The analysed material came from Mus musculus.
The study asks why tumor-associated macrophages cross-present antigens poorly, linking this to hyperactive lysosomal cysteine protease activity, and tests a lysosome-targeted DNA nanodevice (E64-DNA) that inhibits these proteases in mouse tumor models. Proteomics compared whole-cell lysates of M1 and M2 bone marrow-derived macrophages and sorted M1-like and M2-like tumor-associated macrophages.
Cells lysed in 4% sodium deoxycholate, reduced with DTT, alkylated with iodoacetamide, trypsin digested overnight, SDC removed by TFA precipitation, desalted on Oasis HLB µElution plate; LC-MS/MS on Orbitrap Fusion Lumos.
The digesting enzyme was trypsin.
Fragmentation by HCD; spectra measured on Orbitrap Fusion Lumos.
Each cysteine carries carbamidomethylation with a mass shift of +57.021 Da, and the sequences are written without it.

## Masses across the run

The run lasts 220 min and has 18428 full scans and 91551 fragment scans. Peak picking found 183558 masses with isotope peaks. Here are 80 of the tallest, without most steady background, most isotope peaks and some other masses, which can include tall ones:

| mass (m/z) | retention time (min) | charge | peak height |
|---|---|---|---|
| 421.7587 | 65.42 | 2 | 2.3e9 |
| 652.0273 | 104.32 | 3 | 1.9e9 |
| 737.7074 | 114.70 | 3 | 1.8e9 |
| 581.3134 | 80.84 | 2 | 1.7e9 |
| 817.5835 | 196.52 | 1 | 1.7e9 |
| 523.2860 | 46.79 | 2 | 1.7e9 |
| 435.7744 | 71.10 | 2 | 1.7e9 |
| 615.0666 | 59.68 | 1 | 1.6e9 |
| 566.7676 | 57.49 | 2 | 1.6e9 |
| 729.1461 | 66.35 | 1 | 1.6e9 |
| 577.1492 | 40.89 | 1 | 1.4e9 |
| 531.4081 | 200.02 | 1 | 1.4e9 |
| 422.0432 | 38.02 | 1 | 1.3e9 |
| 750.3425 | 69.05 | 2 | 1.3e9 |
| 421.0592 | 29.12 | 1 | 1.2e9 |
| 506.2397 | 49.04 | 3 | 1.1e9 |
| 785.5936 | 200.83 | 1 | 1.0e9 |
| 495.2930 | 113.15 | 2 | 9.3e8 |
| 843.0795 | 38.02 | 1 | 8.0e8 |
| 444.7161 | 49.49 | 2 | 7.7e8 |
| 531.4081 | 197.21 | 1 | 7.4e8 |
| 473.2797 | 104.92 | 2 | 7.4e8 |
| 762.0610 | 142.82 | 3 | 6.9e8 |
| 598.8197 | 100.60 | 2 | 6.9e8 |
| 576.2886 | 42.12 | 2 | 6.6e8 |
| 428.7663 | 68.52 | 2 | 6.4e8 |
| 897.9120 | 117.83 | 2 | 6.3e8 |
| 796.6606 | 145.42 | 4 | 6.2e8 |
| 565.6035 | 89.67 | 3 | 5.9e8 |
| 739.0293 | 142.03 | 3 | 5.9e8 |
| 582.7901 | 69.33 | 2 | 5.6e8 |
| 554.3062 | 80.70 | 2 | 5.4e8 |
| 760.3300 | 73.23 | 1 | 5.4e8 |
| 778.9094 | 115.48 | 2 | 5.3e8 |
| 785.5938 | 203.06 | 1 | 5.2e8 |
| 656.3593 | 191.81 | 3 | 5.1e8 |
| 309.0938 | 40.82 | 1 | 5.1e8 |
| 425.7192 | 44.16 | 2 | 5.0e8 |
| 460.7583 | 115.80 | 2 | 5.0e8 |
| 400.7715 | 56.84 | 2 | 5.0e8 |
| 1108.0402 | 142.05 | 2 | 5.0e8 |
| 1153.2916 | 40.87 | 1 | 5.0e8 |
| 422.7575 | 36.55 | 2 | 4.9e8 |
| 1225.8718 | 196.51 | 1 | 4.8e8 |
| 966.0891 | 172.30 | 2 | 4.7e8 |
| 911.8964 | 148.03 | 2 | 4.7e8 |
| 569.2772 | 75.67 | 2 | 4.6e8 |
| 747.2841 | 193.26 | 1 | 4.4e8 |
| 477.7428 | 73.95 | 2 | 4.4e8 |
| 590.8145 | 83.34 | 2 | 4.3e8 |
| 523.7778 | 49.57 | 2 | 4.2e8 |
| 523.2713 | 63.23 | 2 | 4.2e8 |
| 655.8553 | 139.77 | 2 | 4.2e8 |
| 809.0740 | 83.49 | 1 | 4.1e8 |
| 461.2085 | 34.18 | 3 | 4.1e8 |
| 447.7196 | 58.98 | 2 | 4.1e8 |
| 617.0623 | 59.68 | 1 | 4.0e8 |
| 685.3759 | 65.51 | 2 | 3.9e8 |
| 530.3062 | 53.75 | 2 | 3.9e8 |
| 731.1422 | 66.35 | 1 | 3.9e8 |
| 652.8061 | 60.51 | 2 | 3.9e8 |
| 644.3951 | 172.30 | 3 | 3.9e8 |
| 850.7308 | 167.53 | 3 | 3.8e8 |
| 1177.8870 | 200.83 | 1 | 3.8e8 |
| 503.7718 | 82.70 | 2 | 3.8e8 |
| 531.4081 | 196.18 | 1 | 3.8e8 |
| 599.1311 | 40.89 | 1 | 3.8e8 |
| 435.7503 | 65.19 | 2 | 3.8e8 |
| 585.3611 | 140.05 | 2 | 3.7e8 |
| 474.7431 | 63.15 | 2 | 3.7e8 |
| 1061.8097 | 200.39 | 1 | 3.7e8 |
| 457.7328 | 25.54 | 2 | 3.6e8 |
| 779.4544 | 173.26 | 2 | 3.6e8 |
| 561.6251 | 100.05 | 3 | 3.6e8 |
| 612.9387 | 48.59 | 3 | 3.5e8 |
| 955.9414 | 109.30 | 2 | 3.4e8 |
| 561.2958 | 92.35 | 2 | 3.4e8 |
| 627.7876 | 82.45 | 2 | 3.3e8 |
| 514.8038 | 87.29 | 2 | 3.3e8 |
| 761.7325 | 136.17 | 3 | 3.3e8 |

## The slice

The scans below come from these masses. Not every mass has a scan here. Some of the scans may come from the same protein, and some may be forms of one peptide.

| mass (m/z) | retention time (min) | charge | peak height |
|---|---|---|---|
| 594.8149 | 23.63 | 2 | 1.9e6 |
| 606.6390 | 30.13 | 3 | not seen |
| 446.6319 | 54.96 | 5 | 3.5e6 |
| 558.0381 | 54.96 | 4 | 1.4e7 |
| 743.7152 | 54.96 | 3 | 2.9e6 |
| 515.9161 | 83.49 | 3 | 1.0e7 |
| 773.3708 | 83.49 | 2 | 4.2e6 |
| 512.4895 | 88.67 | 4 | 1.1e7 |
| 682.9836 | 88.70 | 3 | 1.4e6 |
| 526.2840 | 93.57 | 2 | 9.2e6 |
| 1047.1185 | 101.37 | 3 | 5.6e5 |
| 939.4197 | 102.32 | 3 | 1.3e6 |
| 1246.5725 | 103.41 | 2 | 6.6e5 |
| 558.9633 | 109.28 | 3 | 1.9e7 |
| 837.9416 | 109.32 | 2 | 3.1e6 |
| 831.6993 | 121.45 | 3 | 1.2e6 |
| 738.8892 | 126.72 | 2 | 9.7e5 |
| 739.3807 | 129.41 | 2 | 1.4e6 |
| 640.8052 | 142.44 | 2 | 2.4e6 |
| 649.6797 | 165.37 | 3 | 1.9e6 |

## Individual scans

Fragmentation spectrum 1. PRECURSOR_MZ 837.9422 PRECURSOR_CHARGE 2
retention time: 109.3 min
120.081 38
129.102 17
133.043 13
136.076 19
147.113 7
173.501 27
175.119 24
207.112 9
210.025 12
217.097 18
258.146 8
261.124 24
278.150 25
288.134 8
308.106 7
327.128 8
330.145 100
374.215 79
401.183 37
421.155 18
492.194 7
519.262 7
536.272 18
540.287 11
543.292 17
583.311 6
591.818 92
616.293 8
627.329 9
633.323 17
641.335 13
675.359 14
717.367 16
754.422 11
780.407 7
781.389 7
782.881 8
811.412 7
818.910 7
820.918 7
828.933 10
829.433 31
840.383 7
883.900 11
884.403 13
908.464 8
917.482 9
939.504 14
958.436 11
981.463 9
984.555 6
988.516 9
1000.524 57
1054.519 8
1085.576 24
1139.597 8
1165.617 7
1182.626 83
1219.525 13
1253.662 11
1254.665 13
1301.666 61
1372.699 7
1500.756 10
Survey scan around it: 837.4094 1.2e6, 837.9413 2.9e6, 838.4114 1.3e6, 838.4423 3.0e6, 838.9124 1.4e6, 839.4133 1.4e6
Peak assignments:
120.081 imm. F
175.119 y1
207.112 a2
217.097 b2-H2O
374.215 y3
519.262 b5
675.359 b6
828.933 p-H2O++
829.433 p-NH3++
984.555 b9
1000.524 y9
1139.597 y10-NH3
1301.666 b12
1372.699 b13
1500.756 b14
Proposed peptides:
1) SFGNLRPVLAMDAQR: 90%

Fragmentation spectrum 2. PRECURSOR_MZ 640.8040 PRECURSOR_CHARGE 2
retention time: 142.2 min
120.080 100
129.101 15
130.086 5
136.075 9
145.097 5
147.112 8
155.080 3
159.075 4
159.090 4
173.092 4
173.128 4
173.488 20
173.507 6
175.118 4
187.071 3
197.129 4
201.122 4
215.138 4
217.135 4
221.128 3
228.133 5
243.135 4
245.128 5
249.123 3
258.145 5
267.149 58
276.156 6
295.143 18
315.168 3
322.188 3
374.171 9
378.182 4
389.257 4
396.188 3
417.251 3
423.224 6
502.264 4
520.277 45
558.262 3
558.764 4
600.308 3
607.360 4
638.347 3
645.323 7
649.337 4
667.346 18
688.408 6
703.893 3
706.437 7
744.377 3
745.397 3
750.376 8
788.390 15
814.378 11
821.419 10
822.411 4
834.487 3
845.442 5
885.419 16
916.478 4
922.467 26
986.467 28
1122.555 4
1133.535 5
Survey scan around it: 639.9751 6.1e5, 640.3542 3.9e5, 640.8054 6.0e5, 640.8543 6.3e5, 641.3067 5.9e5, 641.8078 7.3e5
Peak assignments:
120.080 imm. F
129.101 y1-H2O
130.086 y1-NH3
145.097 internal TA-CO
147.112 y1
155.080 internal TA-H2O
173.092 internal TA
217.135 internal FP-CO
221.128 internal FT-CO
245.128 internal FP
249.123 internal FT
258.145 y2-H2O
267.149 a2
276.156 y2
295.143 b2
374.171 internal PFE
378.182 b3-H2O
396.188 b3
423.224 y3
502.264 y4-H2O
520.277 y4
558.262 y9-H2O++
649.337 y5-H2O
667.346 y5
814.378 y6
821.419 y7-CH4SO
885.419 y7
922.467 y8-CH4SO
986.467 y8
1133.535 y9
Proposed peptides:
1) FFTAM[Oxidation]FPFEK: 99%

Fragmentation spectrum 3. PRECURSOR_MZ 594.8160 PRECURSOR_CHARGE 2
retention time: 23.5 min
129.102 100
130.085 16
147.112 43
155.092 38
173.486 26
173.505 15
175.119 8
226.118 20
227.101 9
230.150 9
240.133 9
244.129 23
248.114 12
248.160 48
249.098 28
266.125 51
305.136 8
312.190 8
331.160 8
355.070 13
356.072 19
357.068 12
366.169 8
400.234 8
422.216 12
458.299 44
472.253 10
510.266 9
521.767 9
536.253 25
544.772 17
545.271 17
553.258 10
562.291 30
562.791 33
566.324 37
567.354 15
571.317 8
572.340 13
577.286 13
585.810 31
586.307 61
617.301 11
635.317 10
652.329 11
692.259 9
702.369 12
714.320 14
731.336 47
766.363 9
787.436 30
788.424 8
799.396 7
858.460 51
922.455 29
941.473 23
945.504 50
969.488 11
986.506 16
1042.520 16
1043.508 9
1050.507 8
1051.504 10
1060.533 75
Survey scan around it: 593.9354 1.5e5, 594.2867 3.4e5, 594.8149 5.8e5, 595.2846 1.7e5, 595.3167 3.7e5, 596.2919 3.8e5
Peak assignments:
129.102 y1-H2O
130.085 y1-NH3
147.112 y1
226.118 b2-H2O
227.101 b2-NH3
230.150 y2-H2O
244.129 b2
248.160 y2
312.190 internal PLT
331.160 b3
366.169 b7++
458.299 y4
521.767 b10++
572.340 y5
585.810 p-H2O++
586.307 p-NH3++
617.301 b6
714.320 b7-NH3
731.336 b7
787.436 y7
858.460 y8
941.473 b9
945.504 y9
1042.520 b10
1043.508 y10-NH3
1060.533 y10
Proposed peptides:
1) KDSASQNPLTK: 99%

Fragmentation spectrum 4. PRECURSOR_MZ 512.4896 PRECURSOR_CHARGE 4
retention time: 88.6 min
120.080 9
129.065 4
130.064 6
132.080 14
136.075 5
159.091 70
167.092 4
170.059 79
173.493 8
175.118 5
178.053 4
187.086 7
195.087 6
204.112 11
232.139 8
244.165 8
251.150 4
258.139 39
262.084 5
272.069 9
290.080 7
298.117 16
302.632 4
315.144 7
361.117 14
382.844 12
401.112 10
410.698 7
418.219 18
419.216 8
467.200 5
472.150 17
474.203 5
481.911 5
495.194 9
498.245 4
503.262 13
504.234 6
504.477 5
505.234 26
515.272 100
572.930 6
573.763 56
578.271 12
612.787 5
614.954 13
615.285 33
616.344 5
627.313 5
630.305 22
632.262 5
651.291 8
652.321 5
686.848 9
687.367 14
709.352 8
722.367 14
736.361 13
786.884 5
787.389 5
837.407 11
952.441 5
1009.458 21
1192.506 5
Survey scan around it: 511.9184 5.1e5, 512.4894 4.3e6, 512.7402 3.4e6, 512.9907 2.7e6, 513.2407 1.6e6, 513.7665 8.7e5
Peak assignments:
159.091 imm. W
167.092 internal HG-CO
175.118 y1
195.087 internal HG
232.139 y2
251.150 internal LH
258.139 y4++
262.084 internal CE-CO
272.069 internal CE-H2O
290.080 internal CE
298.117 b2-NH3
315.144 b2
361.117 internal CEA
382.844 y10+++
410.698 y7-NH3++
418.219 y3
474.203 internal CEAL
481.911 y13+++
498.245 y4-NH3
505.234 y9++
515.272 y4
573.763 y10++
578.271 y15+++
630.305 y11++
686.848 y12++
709.352 y6
722.367 y13++
786.884 y14++
787.389 y14++ iso1
837.407 y7
952.441 y8
1009.458 y9
1192.506 b10-H2O
Proposed peptides:
1) WQCEALLHGDQGHPWGR: 99%

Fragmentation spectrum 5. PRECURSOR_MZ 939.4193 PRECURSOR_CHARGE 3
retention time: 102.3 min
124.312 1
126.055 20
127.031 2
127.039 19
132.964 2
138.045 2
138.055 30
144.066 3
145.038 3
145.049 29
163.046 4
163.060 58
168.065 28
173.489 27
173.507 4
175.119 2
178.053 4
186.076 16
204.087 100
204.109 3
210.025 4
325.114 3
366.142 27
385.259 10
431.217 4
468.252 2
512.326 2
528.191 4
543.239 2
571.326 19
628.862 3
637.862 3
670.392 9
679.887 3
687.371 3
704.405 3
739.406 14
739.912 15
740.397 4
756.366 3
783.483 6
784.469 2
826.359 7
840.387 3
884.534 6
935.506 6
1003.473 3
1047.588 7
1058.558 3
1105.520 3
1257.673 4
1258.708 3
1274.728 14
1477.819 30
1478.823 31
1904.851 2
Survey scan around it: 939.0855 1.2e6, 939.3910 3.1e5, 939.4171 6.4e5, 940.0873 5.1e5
Peak assignments:
138.055 HexNAc fragment oxonium
144.066 HexNAc fragment oxonium
168.065 HexNAc-2H2O oxonium
175.119 y1
186.076 HexNAc-H2O oxonium
204.087 HexNAc oxonium
366.142 HexHexNAc oxonium
385.259 y3
528.191 Hex2HexNAc oxonium
571.326 y5
637.862 Y0++
670.392 y6
687.371 b6-NH3
704.405 b6
739.406 Y1++
739.912 Y1++ iso1
783.483 y7
884.534 y8
1047.588 y9
1274.728 Y0
1477.819 Y1
1478.823 Y1 iso1
Proposed peptides:
1) LN[Glycan:HexNAc2Hex7]YTLVGEPLR at M+1: 90%

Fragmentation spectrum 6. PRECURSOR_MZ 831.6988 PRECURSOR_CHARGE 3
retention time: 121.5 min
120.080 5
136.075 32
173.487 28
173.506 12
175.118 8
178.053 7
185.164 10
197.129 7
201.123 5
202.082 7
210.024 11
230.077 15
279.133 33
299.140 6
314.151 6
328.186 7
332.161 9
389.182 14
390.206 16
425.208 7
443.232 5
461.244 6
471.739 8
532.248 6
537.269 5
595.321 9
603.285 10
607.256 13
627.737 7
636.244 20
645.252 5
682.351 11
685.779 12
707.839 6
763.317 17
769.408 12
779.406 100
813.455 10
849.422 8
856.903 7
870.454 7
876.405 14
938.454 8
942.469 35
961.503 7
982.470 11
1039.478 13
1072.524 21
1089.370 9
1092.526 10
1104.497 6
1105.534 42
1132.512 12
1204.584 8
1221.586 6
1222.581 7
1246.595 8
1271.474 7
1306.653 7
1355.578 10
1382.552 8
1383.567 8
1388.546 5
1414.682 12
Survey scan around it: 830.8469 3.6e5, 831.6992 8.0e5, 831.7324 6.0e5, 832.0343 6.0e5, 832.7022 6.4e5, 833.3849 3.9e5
Peak assignments: -
Proposed peptides: unassigned

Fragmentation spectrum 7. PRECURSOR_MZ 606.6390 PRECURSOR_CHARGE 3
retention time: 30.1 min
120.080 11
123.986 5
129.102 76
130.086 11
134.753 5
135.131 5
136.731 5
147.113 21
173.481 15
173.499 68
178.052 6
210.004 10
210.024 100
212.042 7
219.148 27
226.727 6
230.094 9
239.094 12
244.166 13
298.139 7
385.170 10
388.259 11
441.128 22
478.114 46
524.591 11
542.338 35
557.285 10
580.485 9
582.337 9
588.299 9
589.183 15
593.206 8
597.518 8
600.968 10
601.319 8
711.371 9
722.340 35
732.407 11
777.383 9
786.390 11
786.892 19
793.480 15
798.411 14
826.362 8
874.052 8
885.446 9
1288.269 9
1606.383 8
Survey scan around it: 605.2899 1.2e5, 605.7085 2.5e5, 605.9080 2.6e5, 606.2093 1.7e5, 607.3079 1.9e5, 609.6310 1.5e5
Peak assignments:
120.080 imm. F
129.102 y1-H2O
130.086 y1-NH3
147.113 y1
219.148 a2
298.139 internal PAE
385.170 internal PAES
388.259 y4
524.591 y16+++
582.337 y6
600.968 p-NH3+++
711.371 y7
722.340 y15++
777.383 y16-H2O++
786.390 y16++
786.892 y16++ iso1
798.411 y8
885.446 y9
Proposed peptides:
1) FVKPAESSSSSEGHGALK: 90%

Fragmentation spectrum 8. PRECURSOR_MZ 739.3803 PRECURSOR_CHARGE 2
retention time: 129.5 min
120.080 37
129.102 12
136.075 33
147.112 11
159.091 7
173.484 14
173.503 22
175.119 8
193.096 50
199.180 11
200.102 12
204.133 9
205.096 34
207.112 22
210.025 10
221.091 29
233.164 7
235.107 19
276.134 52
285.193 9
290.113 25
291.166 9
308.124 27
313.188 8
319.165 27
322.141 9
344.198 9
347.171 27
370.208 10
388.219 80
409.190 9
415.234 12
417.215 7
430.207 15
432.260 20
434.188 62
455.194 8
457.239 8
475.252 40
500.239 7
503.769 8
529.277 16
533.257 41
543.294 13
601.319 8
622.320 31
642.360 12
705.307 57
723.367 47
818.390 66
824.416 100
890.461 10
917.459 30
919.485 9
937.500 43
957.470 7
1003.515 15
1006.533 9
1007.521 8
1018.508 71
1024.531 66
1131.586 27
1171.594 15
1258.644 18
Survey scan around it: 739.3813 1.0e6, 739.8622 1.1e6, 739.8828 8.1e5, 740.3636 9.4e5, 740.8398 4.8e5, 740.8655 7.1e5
Peak assignments:
120.080 imm. F
129.102 y1-H2O
147.112 y1
200.102 internal GAA
205.096 b2
276.134 b3
313.188 internal GAAL
319.165 y3
347.171 b4
434.188 y4
533.257 y5
543.294 b6-H2O
642.360 b7-H2O
705.307 y7
818.390 y8
917.459 y9
1018.508 y10
1131.586 y11
Proposed peptides:
1) FGAALTVLGDVN[Deamidated]GDK: 98%

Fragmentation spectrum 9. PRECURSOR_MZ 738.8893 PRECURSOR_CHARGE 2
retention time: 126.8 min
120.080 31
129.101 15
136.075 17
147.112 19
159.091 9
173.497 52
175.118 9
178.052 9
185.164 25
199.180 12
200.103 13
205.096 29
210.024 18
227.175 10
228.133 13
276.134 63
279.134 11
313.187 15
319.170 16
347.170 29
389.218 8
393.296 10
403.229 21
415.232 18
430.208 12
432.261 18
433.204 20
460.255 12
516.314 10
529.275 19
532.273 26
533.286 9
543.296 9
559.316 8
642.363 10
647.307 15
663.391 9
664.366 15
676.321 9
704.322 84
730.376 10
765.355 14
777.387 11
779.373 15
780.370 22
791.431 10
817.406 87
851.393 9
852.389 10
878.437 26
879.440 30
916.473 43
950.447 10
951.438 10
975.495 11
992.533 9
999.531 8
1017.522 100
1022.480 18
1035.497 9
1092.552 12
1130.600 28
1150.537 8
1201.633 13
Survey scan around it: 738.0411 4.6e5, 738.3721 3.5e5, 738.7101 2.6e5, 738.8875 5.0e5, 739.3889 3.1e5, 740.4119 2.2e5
Relative to scan 8, this peptide measures about 0.98 Da lighter. Shared peaks include that scan's b2, b3, b4 and y1. Shifted by that mass: that scan's y4 to 433.204, y5 to 532.273, y7 to 704.322, y8 to 817.406, y9 to 916.473.
Peak assignments:
120.080 imm. F
129.101 y1-H2O
147.112 y1
200.103 internal GAA
205.096 b2
276.134 b3
313.187 internal GAAL
347.170 b4
432.261 a5
433.204 y4
460.255 b5
532.273 y5
543.296 b6-H2O
642.363 b7-H2O
647.307 y6
704.322 y7
730.376 p-NH3++
817.406 y8
916.473 y9
1017.522 y10
1130.600 y11
1201.633 y12
Proposed peptides:
1) FGAALTVLGDVNGDK: 99%

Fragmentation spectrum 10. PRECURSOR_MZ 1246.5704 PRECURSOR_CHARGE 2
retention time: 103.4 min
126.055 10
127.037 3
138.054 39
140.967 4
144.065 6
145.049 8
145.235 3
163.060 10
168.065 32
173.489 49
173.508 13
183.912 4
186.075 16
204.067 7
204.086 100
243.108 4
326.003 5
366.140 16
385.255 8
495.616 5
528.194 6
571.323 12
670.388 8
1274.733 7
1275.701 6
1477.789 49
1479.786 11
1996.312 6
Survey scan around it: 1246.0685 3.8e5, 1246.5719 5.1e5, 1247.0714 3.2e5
Peak assignments:
138.054 HexNAc fragment oxonium
144.065 HexNAc fragment oxonium
168.065 HexNAc-2H2O oxonium
186.075 HexNAc-H2O oxonium
204.086 HexNAc oxonium
366.140 HexHexNAc oxonium
385.255 y3
528.194 Hex2HexNAc oxonium
571.323 y5
670.388 y6
1274.733 Y0
1477.789 Y1
Proposed peptides:
1) LN[Glycan:HexNAc2Hex5]YTLVGEPLR at M+1: 90%

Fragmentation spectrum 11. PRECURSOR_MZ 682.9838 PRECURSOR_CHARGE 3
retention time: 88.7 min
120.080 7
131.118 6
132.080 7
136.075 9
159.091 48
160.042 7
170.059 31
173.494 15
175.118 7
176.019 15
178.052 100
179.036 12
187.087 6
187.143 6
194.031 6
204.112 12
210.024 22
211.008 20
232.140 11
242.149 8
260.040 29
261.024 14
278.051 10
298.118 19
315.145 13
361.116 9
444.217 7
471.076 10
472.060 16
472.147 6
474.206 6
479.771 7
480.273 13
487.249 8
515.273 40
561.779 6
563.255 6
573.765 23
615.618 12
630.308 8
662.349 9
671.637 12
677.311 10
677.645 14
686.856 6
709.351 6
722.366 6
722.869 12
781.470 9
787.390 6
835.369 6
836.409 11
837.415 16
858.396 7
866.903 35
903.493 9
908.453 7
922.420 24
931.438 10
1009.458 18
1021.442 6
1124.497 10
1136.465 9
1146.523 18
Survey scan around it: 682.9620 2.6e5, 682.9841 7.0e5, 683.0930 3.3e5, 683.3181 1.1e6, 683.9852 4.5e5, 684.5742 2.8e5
The same neutral mass as scan 4, in a different charge state and at about the same time. Recurring here: scan 4's y4, y6, y7, y9, y10++, y11++, y12++ and y13++.
Peak assignments:
159.091 imm. W
175.118 y1
232.140 y2
298.118 b2-NH3
315.145 b2
361.116 internal CEA
515.273 y4
573.765 y10++
630.308 y11++
677.311 p-NH3+++
677.645 p-NH3+++ iso1
686.856 y12++
709.351 y6
722.366 y13++
837.415 y7
858.396 y15-NH3++
866.903 y15++
922.420 y16-NH3++
1009.458 y9
1021.442 b8-NH3
1146.523 y10
Proposed peptides:
1) WQCEALLHGDQGHPWGR: 99%

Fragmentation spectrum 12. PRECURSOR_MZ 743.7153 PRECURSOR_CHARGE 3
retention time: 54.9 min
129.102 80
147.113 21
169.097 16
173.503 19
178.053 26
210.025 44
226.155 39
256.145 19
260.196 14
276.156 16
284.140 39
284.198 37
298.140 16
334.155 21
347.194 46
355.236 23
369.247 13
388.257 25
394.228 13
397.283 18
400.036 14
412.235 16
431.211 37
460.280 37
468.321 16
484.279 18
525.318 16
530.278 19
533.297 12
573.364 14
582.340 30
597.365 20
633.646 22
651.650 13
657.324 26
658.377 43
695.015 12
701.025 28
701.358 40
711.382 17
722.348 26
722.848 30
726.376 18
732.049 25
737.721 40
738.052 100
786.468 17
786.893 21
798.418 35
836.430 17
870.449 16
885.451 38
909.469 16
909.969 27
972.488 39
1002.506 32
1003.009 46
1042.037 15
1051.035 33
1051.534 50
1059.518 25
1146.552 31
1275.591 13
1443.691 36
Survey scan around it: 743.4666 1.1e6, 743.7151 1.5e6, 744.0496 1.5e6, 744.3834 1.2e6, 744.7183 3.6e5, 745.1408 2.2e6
Against scan 7, this peptide measures about 411.23 Da heavier. Shared peaks include scan 7's y1, y4, y6, y7, y8, y9 and y15++.
Peak assignments:
129.102 y1-H2O
147.113 y1
169.097 internal PA
226.155 b2
256.145 internal PW-CO
260.196 y2
284.140 internal PW
298.140 internal PAE
334.155 internal WF
347.194 y7-H2O++
388.257 y4
394.228 b3-H2O
412.235 b3
431.211 internal PWF
525.318 y5
530.278 internal PWFV
533.297 b9-H2O++
582.340 y6
658.377 b5
701.025 y20+++
701.358 y20+++ iso1
711.382 y7
722.348 y15++
722.848 y15++ iso1
737.721 p-H2O+++
738.052 p-NH3+++
786.468 b6
798.418 y8
885.451 y9
909.469 y18++
909.969 y18++ iso1
972.488 y10
1002.506 y19++
1003.009 y19++ iso1
1042.037 b20++
1051.035 y20++
1051.534 y20++ iso1
1059.518 y11
1146.552 y12
1275.591 y13
1443.691 y15
Proposed peptides:
1) KPWFVKPAESSSSSEGHGALK: 99%

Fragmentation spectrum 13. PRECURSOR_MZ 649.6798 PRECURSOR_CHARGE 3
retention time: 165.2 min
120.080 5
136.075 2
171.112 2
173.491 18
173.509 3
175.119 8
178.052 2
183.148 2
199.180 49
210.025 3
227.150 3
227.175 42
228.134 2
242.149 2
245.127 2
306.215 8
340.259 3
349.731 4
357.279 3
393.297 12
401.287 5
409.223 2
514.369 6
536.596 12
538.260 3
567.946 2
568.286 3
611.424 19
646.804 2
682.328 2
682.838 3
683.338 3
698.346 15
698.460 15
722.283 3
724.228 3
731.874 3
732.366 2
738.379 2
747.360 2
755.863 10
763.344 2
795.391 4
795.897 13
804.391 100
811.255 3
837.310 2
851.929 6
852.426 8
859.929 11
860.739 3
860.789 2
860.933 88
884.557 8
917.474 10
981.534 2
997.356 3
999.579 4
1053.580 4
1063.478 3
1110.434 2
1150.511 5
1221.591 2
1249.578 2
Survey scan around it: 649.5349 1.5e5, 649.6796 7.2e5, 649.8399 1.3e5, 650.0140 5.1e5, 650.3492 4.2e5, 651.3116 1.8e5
Peak assignments:
175.119 y1
199.180 a2
227.175 b2
306.215 y5++
340.259 b3
349.731 y6++
401.287 y3
514.369 y4
536.596 y14+++
611.424 y5
698.346 y12++
698.460 y6
747.360 y13-NH3++
755.863 y13++
795.391 y14-H2O++
804.391 y14++
851.929 y15-H2O++
852.426 y15-NH3++
860.933 y15++
884.557 y8
917.474 y16++
999.579 y9
1063.478 b9
1150.511 b10
1249.578 b11
Proposed peptides:
1) LILPDCVDDSVSPIILR with a sodium ion in place of a proton (+21.982 Da) (unlocalised): 90%

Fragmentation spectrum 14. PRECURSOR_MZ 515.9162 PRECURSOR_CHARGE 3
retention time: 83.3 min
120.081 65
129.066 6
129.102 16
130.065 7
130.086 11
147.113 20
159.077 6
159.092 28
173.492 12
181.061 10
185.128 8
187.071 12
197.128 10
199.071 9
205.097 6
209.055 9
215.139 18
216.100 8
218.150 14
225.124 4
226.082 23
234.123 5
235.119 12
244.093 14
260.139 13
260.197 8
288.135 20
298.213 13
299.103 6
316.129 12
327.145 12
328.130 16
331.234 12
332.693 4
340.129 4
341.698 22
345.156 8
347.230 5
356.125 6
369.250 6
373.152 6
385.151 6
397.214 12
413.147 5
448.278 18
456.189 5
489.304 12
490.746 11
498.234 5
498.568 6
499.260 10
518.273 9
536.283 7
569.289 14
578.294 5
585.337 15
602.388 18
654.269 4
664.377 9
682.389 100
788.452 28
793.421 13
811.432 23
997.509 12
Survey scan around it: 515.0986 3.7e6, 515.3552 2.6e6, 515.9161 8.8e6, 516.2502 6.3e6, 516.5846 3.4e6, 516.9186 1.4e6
Peak assignments:
120.081 imm. F
129.102 y1-H2O
130.086 y1-NH3
147.113 y1
159.077 internal GT
159.092 imm. W
205.097 internal FG
216.100 a2
226.082 b2-H2O
235.119 internal PH
244.093 b2
260.139 internal TW-CO
260.197 y2
288.135 internal TW
316.129 internal WE
327.145 internal GTW-H2O
332.693 y6-H2O++
341.698 y6++
345.156 internal GTW
347.230 y3
373.152 b3-H2O
397.214 y7-H2O++
448.278 y4
490.746 y8-NH3++
499.260 y8++
536.283 internal PHTSI
569.289 y10-H2O++
578.294 y10++
585.337 y5
664.377 y6-H2O
682.389 y6
793.421 y7-H2O
811.432 y7
997.509 y8
Proposed peptides:
1) ENFGTWEPHTSIK: 99%

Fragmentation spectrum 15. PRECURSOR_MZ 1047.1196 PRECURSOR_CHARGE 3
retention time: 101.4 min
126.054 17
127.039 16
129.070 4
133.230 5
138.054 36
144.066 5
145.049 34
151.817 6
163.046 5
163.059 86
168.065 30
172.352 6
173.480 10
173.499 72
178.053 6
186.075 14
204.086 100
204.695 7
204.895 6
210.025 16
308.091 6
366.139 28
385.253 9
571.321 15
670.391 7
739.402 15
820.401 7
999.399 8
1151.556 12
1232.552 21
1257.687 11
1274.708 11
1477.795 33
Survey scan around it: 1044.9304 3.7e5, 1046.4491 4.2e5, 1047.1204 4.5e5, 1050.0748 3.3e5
Peak assignments:
138.054 HexNAc fragment oxonium
144.066 HexNAc fragment oxonium
168.065 HexNAc-2H2O oxonium
186.075 HexNAc-H2O oxonium
204.086 HexNAc oxonium
366.139 HexHexNAc oxonium
385.253 y3
571.321 y5
670.391 y6
739.402 Y1++
1274.708 Y0
1477.795 Y1
Proposed peptides:
1) LN[Glycan:HexNAc2Hex9]YTLVGEPLR: 90%

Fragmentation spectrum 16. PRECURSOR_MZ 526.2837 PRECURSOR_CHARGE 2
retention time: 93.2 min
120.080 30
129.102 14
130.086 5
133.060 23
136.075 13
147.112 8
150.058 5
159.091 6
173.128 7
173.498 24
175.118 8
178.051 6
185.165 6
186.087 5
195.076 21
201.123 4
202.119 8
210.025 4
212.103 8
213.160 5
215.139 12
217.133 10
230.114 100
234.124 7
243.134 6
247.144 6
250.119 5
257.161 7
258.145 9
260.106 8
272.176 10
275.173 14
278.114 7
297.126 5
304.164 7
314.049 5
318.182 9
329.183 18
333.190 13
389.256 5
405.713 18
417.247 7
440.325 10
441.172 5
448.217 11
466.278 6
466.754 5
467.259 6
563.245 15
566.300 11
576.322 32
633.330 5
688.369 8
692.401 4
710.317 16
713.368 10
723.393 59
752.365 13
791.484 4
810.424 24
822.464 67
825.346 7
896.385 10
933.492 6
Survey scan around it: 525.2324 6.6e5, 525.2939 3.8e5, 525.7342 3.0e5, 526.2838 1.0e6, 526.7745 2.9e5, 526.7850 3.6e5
Peak assignments:
120.080 imm. F
129.102 y1-H2O
130.086 y1-NH3
147.112 y1
202.119 a2
212.103 b2-H2O
230.114 b2
247.144 internal VF
257.161 y2-H2O
258.145 y2-NH3
260.106 internal MQ
275.173 y2
304.164 internal VFG
318.182 internal FGL
329.183 b3
576.322 y5
723.393 y6
822.464 y7
933.492 y8-NH3
Proposed peptides:
1) TQVFGLMQK: 99%

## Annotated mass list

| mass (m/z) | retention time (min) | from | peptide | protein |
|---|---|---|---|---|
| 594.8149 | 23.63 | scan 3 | KDSASQNPLTK | Itgam |
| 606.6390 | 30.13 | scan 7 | FVKPAESSSSSEGHGALK | Itgam |
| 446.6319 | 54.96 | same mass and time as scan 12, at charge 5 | KPWFVKPAESSSSSEGHGALK | Itgam |
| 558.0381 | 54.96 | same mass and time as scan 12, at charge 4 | KPWFVKPAESSSSSEGHGALK | Itgam |
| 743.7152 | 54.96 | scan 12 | KPWFVKPAESSSSSEGHGALK | Itgam |
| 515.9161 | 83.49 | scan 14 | ENFGTWEPHTSIK | Itgam |
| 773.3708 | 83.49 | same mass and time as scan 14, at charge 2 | ENFGTWEPHTSIK | Itgam |
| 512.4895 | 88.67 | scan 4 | WQCEALLHGDQGHPWGR | Itgam |
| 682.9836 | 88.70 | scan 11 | WQCEALLHGDQGHPWGR | Itgam |
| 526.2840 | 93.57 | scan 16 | TQVFGLMQK | Itgam |
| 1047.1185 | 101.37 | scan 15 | LN[Glycan:HexNAc2Hex9]YTLVGEPLR | Itgam |
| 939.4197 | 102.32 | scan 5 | LN[Glycan:HexNAc2Hex7]YTLVGEPLR at M+1 | Itgam |
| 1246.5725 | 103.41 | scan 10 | LN[Glycan:HexNAc2Hex5]YTLVGEPLR at M+1 | Itgam |
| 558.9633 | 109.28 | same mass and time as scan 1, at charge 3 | SFGNLRPVLAMDAQR | Itgam |
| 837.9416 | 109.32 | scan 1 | SFGNLRPVLAMDAQR | Itgam |
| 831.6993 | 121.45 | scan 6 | no label | - |
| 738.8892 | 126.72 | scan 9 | FGAALTVLGDVNGDK | Itgam |
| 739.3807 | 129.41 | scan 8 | FGAALTVLGDVN[Deamidated]GDK | Itgam |
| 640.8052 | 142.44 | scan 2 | FFTAM[Oxidation]FPFEK | Itgam |
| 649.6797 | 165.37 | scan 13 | LILPDCVDDSVSPIILR, carrying a sodium ion in place of a proton (+21.982 Da) at an undetermined site | Itgam |

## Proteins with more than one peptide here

- Scans 1, 2, 3, 4, 5, 7, 8, 9, 10, 11, 12, 13, 14, 15 and 16: 11 peptides of Integrin alpha-M (Itgam, P05555). These scans cover residues 437-449, 503-534, 702-710, 716-768 and 830-861 of its 1153 residues.